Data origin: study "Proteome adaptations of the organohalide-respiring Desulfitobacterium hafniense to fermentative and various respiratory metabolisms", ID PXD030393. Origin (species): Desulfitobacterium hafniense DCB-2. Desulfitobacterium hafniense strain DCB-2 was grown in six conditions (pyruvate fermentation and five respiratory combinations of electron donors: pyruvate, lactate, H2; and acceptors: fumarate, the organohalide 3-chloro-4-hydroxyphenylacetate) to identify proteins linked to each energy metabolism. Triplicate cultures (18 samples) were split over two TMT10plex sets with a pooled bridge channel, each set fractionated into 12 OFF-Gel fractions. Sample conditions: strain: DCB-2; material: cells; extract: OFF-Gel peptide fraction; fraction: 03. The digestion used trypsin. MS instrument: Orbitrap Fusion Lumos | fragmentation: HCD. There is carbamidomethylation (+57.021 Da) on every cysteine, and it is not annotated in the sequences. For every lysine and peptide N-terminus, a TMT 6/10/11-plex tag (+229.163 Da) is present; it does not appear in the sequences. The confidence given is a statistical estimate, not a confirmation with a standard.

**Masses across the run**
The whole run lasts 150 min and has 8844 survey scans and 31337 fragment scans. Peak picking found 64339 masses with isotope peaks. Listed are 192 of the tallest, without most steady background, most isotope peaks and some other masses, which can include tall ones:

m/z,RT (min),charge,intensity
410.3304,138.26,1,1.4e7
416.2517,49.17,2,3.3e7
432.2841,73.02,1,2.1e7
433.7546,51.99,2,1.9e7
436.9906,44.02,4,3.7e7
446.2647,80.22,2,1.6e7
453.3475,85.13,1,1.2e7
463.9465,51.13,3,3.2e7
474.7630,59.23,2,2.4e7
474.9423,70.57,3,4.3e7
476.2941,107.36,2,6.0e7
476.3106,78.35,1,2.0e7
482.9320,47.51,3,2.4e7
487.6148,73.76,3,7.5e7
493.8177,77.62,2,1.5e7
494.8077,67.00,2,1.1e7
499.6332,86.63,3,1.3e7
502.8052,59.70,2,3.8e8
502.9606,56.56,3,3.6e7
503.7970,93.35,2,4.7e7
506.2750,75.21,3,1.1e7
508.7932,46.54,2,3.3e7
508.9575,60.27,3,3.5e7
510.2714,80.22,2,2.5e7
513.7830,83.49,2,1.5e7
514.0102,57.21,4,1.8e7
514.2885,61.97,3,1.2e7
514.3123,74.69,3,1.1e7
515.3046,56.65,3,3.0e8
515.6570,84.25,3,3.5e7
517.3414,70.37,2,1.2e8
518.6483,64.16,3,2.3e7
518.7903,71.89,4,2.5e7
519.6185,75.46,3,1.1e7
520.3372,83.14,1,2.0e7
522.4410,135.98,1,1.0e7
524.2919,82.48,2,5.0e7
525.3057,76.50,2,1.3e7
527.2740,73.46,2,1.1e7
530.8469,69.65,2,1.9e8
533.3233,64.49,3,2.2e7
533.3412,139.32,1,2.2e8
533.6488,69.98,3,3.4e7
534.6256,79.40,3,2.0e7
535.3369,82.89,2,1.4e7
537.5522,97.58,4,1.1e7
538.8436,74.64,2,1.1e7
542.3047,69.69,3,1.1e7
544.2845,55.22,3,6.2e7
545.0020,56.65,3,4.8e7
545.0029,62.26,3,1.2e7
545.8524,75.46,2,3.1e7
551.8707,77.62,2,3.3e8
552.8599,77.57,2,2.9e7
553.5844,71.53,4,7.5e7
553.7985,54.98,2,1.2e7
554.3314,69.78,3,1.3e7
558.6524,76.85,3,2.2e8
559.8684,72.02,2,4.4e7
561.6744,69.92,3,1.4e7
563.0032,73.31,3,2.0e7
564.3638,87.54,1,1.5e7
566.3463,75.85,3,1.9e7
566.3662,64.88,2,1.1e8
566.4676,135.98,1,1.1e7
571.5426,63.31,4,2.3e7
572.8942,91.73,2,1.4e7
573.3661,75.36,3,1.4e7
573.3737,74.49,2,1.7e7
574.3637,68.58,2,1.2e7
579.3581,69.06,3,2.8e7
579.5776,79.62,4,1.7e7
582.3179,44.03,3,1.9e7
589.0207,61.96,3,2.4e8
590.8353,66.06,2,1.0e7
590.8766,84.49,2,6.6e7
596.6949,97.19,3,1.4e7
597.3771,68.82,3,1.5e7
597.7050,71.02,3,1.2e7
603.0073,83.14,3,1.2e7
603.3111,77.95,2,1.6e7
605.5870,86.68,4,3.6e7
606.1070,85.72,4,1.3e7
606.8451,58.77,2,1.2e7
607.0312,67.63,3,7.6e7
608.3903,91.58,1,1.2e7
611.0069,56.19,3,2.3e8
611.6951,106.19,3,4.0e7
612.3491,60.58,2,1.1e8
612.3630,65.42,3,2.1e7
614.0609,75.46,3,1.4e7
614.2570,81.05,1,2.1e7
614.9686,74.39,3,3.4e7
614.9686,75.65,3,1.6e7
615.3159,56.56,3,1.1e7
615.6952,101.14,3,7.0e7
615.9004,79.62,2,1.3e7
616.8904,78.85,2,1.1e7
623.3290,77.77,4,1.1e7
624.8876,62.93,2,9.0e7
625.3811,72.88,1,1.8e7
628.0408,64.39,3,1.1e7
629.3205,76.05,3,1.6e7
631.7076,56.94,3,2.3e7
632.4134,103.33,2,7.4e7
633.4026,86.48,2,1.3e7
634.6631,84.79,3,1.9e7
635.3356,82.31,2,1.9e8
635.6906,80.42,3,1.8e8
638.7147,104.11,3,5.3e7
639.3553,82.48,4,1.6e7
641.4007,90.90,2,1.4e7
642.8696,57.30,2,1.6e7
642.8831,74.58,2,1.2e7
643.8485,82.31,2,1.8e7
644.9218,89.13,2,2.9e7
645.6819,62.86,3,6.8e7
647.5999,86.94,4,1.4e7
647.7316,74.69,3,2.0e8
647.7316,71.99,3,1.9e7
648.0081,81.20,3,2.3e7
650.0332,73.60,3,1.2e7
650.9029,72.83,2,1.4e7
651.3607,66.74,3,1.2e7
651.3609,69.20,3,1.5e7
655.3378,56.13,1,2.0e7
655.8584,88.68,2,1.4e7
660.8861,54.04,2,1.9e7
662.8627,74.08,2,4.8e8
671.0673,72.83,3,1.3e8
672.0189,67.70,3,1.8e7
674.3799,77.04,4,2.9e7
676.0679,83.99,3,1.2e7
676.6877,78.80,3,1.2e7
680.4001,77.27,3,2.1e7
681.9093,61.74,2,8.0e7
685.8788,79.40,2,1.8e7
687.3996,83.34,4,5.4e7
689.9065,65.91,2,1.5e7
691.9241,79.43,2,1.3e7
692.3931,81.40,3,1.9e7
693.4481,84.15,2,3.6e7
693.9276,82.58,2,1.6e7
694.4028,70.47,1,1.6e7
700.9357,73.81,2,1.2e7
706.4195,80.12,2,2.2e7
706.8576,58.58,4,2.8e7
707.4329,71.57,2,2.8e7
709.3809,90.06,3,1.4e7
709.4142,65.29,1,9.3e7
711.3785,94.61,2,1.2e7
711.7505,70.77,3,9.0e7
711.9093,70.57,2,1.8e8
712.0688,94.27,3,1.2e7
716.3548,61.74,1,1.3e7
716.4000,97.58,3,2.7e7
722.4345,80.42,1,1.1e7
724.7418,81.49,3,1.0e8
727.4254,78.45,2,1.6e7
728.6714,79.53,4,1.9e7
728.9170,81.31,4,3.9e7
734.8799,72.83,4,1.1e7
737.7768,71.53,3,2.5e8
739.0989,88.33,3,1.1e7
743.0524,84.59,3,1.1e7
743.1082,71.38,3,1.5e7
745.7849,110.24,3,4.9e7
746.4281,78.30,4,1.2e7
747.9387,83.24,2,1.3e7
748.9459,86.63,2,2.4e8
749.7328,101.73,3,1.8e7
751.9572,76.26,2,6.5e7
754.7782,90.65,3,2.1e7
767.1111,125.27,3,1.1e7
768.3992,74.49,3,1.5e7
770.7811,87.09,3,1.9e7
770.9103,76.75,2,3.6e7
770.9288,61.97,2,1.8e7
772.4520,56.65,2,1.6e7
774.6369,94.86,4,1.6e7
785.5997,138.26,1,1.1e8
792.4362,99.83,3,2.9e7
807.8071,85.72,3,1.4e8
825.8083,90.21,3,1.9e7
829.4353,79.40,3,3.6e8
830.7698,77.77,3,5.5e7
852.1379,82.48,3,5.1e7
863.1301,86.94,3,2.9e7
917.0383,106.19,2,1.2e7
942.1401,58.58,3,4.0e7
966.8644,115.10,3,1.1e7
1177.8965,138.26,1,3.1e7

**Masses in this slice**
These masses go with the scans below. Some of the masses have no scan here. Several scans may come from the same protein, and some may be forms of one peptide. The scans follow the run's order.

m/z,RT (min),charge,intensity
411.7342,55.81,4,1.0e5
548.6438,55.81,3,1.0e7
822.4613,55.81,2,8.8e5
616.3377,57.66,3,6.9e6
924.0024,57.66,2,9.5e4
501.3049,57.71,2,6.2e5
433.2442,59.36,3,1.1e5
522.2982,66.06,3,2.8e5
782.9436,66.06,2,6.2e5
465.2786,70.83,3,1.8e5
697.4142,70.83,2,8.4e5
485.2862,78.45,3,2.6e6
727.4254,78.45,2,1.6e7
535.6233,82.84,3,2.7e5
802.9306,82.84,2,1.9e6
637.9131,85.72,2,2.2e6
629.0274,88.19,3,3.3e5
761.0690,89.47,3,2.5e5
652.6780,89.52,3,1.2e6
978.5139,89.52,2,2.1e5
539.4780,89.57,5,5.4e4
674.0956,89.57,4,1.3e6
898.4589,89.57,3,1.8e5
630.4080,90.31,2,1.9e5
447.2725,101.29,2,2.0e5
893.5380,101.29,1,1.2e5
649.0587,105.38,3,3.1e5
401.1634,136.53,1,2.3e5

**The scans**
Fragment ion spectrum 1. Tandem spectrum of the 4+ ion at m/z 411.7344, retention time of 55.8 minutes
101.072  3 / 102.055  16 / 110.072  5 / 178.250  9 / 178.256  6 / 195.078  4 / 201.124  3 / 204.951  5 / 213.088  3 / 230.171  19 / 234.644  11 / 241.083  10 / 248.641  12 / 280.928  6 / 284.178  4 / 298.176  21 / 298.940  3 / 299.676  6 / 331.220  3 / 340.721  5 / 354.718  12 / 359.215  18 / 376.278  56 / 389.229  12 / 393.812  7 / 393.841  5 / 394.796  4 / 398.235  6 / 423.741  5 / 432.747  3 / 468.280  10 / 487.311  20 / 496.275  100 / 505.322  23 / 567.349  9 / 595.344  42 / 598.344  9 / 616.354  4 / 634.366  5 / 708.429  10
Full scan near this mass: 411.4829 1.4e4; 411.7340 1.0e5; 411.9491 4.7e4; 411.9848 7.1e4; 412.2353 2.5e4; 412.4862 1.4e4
Suggested sequence: EHVLSSQEEK, near certain
Marked peaks: {"496.275": "b2", "376.278": "y1", "595.344": "b3", "505.322": "y2", "298.176": "b3^2", "487.311": "y2-H2O", "230.171": "intact tag", "359.215": "b1", "102.055": "immonium E", "354.718": "b4^2", "389.229": "b5-H2O^2", "248.641": "b2^2", "468.280": "a2", "708.429": "b4", "567.349": "a3", "398.235": "b5^2", "634.366": "y3", "110.072": "immonium H", "616.354": "y3-H2O", "432.747": "b6-H2O^2", "201.124": "int LS", "101.072": "immonium Q", "331.220": "a1"}

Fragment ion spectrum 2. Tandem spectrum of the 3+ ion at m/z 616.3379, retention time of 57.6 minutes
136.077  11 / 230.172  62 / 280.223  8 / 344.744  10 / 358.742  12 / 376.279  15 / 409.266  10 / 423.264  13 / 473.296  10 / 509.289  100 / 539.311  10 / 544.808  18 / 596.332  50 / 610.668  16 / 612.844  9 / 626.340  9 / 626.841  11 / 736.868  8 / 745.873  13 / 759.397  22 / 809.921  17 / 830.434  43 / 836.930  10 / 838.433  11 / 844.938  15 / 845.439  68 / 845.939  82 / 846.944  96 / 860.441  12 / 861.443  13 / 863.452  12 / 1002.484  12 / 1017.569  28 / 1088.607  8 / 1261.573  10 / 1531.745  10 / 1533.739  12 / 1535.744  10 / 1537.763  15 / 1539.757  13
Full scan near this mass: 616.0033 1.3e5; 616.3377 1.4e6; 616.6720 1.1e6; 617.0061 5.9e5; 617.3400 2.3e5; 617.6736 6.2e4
Suggested sequence: KEEGDAYGM(diox)K, very likely
Marked peaks: {"509.289": "b5^2", "230.172": "intact tag", "596.332": "y3", "830.434": "y5", "1017.569": "b5", "759.397": "y4", "544.808": "b6^2", "610.668": "p-NH3^3", "376.279": "y1", "423.264": "b3^2", "358.742": "b2^2", "1002.484": "y7", "626.841": "b7^2+i", "136.077": "immonium Y", "539.311": "y2", "626.340": "b7^2", "1088.607": "b6"}

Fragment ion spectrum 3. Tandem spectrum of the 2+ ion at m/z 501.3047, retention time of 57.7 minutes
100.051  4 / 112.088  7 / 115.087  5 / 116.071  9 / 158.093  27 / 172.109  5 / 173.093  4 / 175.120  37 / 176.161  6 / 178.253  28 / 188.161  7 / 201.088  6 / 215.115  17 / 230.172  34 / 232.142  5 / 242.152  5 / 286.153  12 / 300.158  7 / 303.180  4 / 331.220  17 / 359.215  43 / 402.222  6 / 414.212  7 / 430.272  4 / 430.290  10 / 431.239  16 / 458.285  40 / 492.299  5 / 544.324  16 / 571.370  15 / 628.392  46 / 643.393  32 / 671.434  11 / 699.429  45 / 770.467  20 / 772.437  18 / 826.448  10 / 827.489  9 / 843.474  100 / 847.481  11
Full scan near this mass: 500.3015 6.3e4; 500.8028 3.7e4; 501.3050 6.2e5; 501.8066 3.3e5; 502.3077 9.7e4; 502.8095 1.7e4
Suggested sequence: EVIGAAGR, near certain
Marked peaks: {"628.392": "b4", "699.429": "b5", "359.215": "b1", "458.285": "b2", "175.120": "y1", "230.172": "intact tag", "643.393": "y7", "158.093": "y1-NH3", "770.467": "b6", "331.220": "a1", "215.115": "y2-NH3", "431.239": "y5", "544.324": "y6", "571.370": "b3", "286.153": "y3-NH3", "671.434": "a5", "430.290": "a2", "827.489": "b7", "414.212": "y5-NH3", "112.088": "immonium R-NH3", "492.299": "p-H2O^2", "232.142": "y2", "242.152": "int IGA", "303.180": "y3"}

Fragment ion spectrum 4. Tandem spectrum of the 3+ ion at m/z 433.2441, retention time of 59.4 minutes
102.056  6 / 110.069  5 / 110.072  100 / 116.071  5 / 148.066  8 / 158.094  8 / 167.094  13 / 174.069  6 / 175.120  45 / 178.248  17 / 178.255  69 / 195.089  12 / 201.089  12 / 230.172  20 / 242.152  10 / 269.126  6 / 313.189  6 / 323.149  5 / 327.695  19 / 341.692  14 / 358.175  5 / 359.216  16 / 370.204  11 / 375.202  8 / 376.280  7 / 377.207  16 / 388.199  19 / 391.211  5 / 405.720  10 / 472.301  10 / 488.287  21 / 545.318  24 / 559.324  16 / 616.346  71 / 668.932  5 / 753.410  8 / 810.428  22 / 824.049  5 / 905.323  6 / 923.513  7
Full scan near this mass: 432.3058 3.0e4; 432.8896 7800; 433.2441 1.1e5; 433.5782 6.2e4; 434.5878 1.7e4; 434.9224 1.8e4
Suggested sequence: no confident match

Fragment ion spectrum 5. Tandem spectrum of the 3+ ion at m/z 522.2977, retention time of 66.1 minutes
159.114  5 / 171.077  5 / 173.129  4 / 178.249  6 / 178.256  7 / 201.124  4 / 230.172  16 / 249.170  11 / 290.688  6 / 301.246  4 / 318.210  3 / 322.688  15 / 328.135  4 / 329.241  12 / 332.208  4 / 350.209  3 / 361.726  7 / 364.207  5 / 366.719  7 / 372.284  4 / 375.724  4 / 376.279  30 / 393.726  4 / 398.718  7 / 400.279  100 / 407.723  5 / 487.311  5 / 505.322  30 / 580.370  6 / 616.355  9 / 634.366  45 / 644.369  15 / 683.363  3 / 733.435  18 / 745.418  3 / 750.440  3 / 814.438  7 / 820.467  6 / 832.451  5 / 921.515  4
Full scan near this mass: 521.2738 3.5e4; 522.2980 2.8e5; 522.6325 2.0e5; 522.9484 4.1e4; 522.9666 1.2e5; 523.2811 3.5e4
Suggested sequence: VAPM(ox)TSVEEK, very likely
Marked peaks: {"400.279": "b2", "634.366": "y3", "505.322": "y2", "376.279": "y1", "733.435": "y4", "230.172": "intact tag", "644.369": "b4", "329.241": "b1", "616.355": "y3-H2O", "814.438": "b6-H2O", "580.370": "b4-CH4SO", "820.467": "y5", "487.311": "y2-H2O", "832.451": "b6", "921.515": "y6", "372.284": "a2", "301.246": "a1", "745.418": "b5"}

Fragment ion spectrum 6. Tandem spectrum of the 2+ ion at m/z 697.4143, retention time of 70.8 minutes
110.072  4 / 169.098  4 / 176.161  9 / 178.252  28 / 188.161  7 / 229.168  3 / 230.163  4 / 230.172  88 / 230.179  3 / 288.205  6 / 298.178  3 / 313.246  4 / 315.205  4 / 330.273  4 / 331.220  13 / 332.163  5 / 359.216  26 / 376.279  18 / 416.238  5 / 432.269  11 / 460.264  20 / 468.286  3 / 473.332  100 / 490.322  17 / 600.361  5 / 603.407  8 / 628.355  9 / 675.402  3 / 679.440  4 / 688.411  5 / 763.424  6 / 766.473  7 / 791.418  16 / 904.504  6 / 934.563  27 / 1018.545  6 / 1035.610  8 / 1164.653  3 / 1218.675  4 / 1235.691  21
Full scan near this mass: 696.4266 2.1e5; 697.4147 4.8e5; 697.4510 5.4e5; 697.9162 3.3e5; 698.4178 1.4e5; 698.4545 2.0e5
Suggested sequence: ETPAYINK, near certain
Marked peaks: {"230.172": "intact tag", "934.563": "y6", "359.216": "b1", "460.264": "b2", "376.279": "y1", "490.322": "y2", "791.418": "b5", "331.220": "a1", "432.269": "a2", "628.355": "b4", "603.407": "y3", "1035.610": "y7", "766.473": "y4", "904.504": "b6", "763.424": "a5", "1018.545": "b7", "600.361": "a4", "688.411": "p-H2O^2", "332.163": "int PAY"}

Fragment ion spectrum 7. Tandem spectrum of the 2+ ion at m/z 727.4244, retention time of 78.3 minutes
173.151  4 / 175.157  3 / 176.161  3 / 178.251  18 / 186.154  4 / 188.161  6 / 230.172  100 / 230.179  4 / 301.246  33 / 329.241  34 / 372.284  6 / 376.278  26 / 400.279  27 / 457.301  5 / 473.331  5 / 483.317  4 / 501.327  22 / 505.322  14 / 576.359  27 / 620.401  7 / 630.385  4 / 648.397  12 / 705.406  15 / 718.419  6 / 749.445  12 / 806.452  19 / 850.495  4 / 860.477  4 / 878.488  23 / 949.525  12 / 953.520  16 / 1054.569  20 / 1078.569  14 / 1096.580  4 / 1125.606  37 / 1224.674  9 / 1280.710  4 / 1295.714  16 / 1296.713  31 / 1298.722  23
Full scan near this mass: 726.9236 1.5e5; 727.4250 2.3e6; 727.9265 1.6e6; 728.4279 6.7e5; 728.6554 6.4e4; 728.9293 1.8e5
Suggested sequence: VATFTEAEK, near certain
Marked peaks: {"230.172": "intact tag", "1125.606": "y8", "329.241": "b1", "301.246": "a1", "400.279": "b2", "576.359": "y3", "376.278": "y1", "878.488": "b6", "501.327": "b3", "1054.569": "y7", "806.452": "y5", "953.520": "y6", "705.406": "y4", "1078.569": "b8", "505.322": "y2", "648.397": "b4", "949.525": "b7", "749.445": "b5", "620.401": "a4", "718.419": "p-H2O^2", "372.284": "a2", "473.331": "a3", "850.495": "a6", "860.477": "b6-H2O", "483.317": "b3-H2O", "630.385": "b4-H2O"}

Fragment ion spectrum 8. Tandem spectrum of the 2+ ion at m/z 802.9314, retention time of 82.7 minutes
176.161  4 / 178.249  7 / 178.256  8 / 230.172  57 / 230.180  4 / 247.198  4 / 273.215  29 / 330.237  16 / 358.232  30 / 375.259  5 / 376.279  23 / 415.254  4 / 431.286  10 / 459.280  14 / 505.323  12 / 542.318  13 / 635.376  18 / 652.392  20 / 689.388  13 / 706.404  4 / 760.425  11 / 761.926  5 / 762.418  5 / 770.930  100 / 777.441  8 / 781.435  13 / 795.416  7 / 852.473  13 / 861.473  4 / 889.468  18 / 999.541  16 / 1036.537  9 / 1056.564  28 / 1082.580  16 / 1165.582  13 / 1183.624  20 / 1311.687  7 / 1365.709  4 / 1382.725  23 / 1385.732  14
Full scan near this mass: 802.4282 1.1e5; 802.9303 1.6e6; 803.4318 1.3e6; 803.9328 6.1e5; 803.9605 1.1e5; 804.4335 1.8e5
Suggested sequence: QTM(ox)FAEFEK, near certain
Marked peaks: {"770.930": "p-CH4SO^2", "230.172": "intact tag", "358.232": "b1", "376.279": "y1", "1183.624": "y8-CH4SO", "652.392": "y3", "889.468": "b6-CH4SO", "1082.580": "y7-CH4SO", "999.541": "y6", "330.237": "a1", "459.280": "b2", "852.473": "y5", "1165.582": "b8-CH4SO", "689.388": "b4-CH4SO", "781.435": "y4", "542.318": "b3-CH4SO", "505.323": "y2", "760.425": "b5-CH4SO", "431.286": "a2", "1036.537": "b7-CH4SO"}

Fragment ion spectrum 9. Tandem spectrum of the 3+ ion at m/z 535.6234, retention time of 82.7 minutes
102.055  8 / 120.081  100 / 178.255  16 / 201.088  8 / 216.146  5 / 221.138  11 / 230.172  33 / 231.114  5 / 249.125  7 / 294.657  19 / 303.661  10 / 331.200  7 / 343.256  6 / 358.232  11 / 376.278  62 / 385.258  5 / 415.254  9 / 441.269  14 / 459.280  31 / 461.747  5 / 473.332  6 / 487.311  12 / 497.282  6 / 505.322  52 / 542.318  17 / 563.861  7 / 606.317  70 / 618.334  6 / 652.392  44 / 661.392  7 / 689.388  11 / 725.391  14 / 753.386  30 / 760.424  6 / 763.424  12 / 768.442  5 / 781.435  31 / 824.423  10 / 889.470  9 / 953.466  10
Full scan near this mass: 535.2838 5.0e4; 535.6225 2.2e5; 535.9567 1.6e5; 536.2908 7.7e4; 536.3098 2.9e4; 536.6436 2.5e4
Same neutral mass as scan 8, at another charge and at about the same time. Shared peaks include that scan's b1, b2, y1, y2, y3 and y4.
Suggested sequence: QTM(ox)FAEFEK, near certain
Marked peaks: {"120.081": "immonium F", "606.317": "b3", "376.278": "y1", "505.322": "y2", "652.392": "y3", "230.172": "intact tag", "459.280": "b2", "781.435": "y4", "753.386": "b4", "542.318": "b3-CH4SO", "441.269": "b2-H2O", "725.391": "a4", "487.311": "y2-H2O", "763.424": "y4-H2O", "689.388": "b4-CH4SO", "358.232": "b1", "824.423": "b5", "953.466": "b6", "889.470": "b6-CH4SO", "201.088": "int AE", "102.055": "immonium E", "760.424": "b5-CH4SO"}

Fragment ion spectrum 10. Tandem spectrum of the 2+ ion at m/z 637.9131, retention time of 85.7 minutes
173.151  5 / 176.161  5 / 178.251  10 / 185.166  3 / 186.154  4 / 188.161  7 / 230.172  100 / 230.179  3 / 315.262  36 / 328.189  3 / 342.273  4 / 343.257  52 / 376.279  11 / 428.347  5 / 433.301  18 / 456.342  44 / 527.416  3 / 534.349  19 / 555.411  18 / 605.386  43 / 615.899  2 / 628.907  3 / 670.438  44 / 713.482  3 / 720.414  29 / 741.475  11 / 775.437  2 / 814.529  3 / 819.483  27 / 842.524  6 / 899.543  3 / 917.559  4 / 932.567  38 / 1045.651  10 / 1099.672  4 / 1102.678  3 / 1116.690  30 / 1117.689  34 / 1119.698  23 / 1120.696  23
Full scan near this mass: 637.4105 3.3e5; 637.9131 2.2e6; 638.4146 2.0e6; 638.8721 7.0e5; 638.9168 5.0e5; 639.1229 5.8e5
Suggested sequence: LLSDLAGK, long shot
Marked peaks: {"230.172": "intact tag", "343.257": "b1", "456.342": "b2", "932.567": "y7", "315.262": "a1", "819.483": "y6", "433.301": "y2", "376.279": "y1", "842.524": "b6", "428.347": "a2", "899.543": "b7", "628.907": "p-H2O^2", "814.529": "a6"}

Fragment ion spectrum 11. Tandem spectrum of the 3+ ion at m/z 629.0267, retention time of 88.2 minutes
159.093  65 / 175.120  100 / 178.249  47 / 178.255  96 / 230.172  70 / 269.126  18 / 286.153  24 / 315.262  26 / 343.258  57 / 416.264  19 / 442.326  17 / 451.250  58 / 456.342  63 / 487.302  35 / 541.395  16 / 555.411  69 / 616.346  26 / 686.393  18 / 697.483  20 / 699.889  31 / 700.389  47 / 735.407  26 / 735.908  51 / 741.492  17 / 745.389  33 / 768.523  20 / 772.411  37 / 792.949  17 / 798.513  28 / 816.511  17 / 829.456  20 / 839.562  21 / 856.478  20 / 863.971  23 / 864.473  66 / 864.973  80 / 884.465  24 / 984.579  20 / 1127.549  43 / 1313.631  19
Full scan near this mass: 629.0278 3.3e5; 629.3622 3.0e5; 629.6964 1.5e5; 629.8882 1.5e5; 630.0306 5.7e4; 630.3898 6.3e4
Suggested sequence: LIVWGADREEAIQR, near certain
Marked peaks: {"175.120": "y1", "230.172": "intact tag", "555.411": "b3", "159.093": "immonium W", "456.342": "b2", "451.250": "y7^2", "343.258": "b1", "700.389": "b10^2+i", "1127.549": "y10-NH3", "487.302": "y4", "745.389": "y6", "699.889": "b10^2", "798.513": "b5", "735.407": "b11^2", "616.346": "y5", "315.262": "a1", "286.153": "y2-NH3", "884.465": "y7-NH3", "984.579": "b7", "1313.631": "y11-NH3", "416.264": "y3", "741.492": "b4"}

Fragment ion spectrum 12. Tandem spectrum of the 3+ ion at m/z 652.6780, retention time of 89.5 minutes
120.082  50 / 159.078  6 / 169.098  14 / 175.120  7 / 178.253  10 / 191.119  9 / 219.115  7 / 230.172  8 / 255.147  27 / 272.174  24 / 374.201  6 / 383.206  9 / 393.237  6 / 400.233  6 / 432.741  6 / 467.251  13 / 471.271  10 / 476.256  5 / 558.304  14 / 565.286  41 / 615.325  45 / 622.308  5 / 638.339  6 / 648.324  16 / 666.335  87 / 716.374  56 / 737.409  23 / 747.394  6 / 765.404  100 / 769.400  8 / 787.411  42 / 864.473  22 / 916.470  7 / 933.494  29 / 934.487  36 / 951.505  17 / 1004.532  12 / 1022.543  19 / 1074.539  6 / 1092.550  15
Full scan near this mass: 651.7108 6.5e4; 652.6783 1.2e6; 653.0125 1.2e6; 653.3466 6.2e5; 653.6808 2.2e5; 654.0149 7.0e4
Suggested sequence: YGDTVVSAFATGSAQPR, near certain
Marked peaks: {"765.404": "b5", "666.335": "b4", "716.374": "y7", "120.082": "immonium F", "615.325": "y6", "787.411": "y8", "565.286": "b3", "934.487": "y9", "933.494": "b7-H2O", "255.147": "y2-NH3", "272.174": "y2", "737.409": "a5", "864.473": "b6", "1022.543": "b8", "951.505": "b7", "648.324": "b4-H2O", "1092.550": "y11", "558.304": "y5", "1004.532": "b8-H2O", "471.271": "y4", "191.119": "int AF-CO", "383.206": "y3-NH3", "769.400": "y8-H2O", "230.172": "intact tag", "175.120": "y1", "219.115": "int AF", "916.470": "y9-H2O", "400.233": "y3", "747.394": "b5-H2O", "638.339": "a4", "1074.539": "y11-H2O", "159.078": "int SA", "393.237": "b1"}

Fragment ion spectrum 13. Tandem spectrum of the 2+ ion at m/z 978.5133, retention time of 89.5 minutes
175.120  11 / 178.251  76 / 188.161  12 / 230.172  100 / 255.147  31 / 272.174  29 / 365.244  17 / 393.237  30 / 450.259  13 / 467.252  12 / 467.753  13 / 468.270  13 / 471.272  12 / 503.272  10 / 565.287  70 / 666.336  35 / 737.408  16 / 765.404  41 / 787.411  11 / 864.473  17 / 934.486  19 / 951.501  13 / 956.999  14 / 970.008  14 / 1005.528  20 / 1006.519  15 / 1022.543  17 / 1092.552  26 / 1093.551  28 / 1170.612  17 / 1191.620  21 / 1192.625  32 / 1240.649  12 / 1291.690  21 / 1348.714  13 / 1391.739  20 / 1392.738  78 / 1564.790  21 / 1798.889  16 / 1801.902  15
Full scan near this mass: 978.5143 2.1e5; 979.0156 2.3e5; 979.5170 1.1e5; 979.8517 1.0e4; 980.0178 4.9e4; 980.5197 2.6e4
The same neutral mass as scan 12, at another charge and at about the same time. The peaks in common include scan 12's b7, b8, y1, y2, y4, y8, y9 and y11.
Suggested sequence: YGDTVVSAFATGSAQPR, near certain
Marked peaks: {"230.172": "intact tag", "565.287": "b3", "765.404": "b5", "666.336": "b4", "255.147": "y2-NH3", "393.237": "b1", "272.174": "y2", "1093.551": "y11+i", "1092.552": "y11", "1191.620": "y12", "1005.528": "y10", "1391.739": "y14", "934.486": "y9", "864.473": "b6", "365.244": "a1", "1022.543": "b8", "737.408": "a5", "970.008": "p-NH3^2", "450.259": "b2", "951.501": "b7", "1240.649": "b10", "471.272": "y4", "175.120": "y1", "787.411": "y8"}

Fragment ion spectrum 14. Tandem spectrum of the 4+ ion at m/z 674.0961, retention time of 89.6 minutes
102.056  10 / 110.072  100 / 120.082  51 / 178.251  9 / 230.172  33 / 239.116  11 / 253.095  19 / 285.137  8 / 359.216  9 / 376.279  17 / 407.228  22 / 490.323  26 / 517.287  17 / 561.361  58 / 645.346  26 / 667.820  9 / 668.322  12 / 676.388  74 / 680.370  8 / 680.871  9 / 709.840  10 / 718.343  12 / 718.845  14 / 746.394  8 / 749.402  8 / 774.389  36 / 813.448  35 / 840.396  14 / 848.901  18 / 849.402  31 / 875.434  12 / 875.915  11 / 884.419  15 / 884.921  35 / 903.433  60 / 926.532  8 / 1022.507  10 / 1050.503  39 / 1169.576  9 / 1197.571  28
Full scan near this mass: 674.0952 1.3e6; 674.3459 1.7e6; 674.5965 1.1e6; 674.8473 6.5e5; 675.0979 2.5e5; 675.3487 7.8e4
Suggested sequence: EGTQEEFFHTFNALHDANK, near certain
Marked peaks: {"110.072": "immonium H", "676.388": "y4", "903.433": "b6", "561.361": "y3", "120.082": "immonium F", "1050.503": "b7", "774.389": "b5", "813.448": "y5", "230.172": "intact tag", "849.402": "b12^2+i", "1197.571": "b8", "645.346": "b4", "490.323": "y2", "407.228": "y5^2", "253.095": "int HD", "848.901": "b12^2", "517.287": "b3", "376.279": "y1", "884.419": "b13^2", "718.845": "b10^2+i", "718.343": "b10^2", "668.322": "b9^2+i", "875.434": "a6", "239.116": "int HT", "102.056": "immonium E", "1022.507": "a7", "1169.576": "a8", "359.216": "b1", "680.871": "y10^2+i", "667.820": "b9^2", "285.137": "int FH", "746.394": "a5", "926.532": "y6", "680.370": "y10^2"}

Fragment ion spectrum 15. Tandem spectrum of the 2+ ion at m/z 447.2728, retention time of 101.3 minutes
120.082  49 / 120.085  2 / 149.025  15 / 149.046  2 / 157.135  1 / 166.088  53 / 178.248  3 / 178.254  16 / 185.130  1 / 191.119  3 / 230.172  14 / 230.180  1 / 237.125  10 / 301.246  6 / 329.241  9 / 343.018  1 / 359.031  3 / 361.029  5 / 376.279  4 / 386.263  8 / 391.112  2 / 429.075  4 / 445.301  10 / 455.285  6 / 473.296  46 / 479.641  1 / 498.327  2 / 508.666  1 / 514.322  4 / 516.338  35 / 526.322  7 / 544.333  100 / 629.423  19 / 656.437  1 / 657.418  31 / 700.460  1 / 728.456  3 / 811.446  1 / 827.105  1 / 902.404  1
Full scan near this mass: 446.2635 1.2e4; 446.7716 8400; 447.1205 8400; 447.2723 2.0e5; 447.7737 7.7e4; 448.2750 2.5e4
Suggested sequence: VGSALAF, near certain
Marked peaks: {"544.333": "b4", "166.088": "y1", "120.082": "immonium F", "473.296": "b3", "516.338": "a4", "657.418": "b5", "629.423": "a5", "230.172": "intact tag", "237.125": "y2", "445.301": "a3", "329.241": "b1", "386.263": "b2", "526.322": "b4-H2O", "455.285": "b3-H2O", "301.246": "a1", "728.456": "b6", "700.460": "a6", "185.130": "int AL", "157.135": "int AL-CO"}

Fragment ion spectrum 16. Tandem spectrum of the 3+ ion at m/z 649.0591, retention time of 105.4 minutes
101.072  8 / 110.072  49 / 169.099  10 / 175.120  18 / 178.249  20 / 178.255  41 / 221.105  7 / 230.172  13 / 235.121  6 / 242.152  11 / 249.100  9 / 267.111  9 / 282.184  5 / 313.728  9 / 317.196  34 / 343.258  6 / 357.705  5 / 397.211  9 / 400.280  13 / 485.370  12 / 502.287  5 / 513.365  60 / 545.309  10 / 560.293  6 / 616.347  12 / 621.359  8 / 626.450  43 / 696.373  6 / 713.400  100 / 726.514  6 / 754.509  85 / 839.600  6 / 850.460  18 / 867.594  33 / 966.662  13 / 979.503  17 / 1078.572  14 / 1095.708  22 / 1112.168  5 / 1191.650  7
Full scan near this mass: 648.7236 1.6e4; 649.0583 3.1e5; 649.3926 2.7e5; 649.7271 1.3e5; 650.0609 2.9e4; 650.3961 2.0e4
Suggested sequence: IGIIQIVEHPALDAAR, near certain
Marked peaks: {"713.400": "y7", "754.509": "b5", "513.365": "b3", "110.072": "immonium H", "626.450": "b4", "317.196": "y3", "867.594": "b6", "1095.708": "b8", "850.460": "y8", "175.120": "y1", "979.503": "y9", "1078.572": "y10", "966.662": "b7", "400.280": "b2", "230.172": "intact tag", "485.370": "a3", "616.347": "y6", "242.152": "int IQ", "545.309": "y5", "169.099": "int PA", "267.111": "int EH", "249.100": "int EH-H2O", "397.211": "int PALD", "101.072": "immonium Q", "1191.650": "y11", "726.514": "a5", "696.373": "y7-NH3", "343.258": "b1", "235.121": "int HP", "839.600": "a6", "282.184": "int PAL"}

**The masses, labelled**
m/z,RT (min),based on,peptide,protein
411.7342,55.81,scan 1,EHVLSSQEEK,Oligopeptidase F (B8G012)
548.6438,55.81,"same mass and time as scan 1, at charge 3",EHVLSSQEEK,Oligopeptidase F (B8G012)
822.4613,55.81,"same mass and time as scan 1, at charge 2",EHVLSSQEEK,Oligopeptidase F (B8G012)
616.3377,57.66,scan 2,KEEGDAYGM(diox)K,Peptidoglycan-binding LysM (B8FSR2)
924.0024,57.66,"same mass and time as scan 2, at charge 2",KEEGDAYGM(diox)K,Peptidoglycan-binding LysM (B8FSR2)
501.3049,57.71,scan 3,EVIGAAGR,FMN-binding domain protein (B8FVZ5)
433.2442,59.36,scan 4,unknown,-
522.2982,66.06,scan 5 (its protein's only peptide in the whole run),VAPM(ox)TSVEEK,D-amino-acid transaminase (B8FVN2) (rests on one peptide)
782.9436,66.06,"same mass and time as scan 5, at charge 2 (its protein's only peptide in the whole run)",VAPM(ox)TSVEEK,D-amino-acid transaminase (B8FVN2) (rests on one peptide)
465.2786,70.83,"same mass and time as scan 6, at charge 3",ETPAYINK,FMN-binding domain protein (B8FVZ5)
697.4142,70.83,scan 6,ETPAYINK,FMN-binding domain protein (B8FVZ5)
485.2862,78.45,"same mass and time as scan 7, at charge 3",VATFTEAEK,Peptidoglycan-binding LysM (B8FSR2)
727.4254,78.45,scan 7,VATFTEAEK,Peptidoglycan-binding LysM (B8FSR2)
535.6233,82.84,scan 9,QTM(ox)FAEFEK,Oligopeptidase F (B8G012)
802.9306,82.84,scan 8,QTM(ox)FAEFEK,Oligopeptidase F (B8G012)
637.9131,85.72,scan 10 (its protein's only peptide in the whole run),LLSDLAGK (only a guess),"Sporulation protein, YlmC/YmxH family (B8FQZ4), if the peptide is right (rests on one peptide)"
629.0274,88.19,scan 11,LIVWGADREEAIQR,Biotin carboxylase (B8FQ64)
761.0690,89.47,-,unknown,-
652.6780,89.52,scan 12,YGDTVVSAFATGSAQPR,pnp
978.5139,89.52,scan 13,YGDTVVSAFATGSAQPR,pnp
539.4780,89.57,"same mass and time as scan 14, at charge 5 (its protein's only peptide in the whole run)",EGTQEEFFHTFNALHDANK,dnaA (rests on one peptide)
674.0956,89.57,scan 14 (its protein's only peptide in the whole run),EGTQEEFFHTFNALHDANK,dnaA (rests on one peptide)
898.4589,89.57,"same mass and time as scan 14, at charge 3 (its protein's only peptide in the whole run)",EGTQEEFFHTFNALHDANK,dnaA (rests on one peptide)
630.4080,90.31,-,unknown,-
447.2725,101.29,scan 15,VGSALAF,Oligopeptidase F (B8G012)
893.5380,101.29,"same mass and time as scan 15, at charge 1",VGSALAF,Oligopeptidase F (B8G012)
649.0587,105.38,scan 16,IGIIQIVEHPALDAAR,ABC transporter substrate-binding protein (B8FXD3)
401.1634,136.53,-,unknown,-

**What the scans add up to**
- Scans 1, 8, 9 and 15: 3 peptides of Oligopeptidase F (Dhaf_3050, B8G012). These scans cover residues 106-112, 150-159 and 461-469 of its 599 residues.
- Scans 2 and 7: 2 peptides of Peptidoglycan-binding LysM (Dhaf_2242, B8FSR2). These scans cover residues 222-231 and 290-298 of its 334 residues.
- Scans 3 and 6: 2 peptides of FMN-binding domain protein (Dhaf_0717, B8FVZ5). These scans cover residues 100-107 and 374-381 of its 393 residues.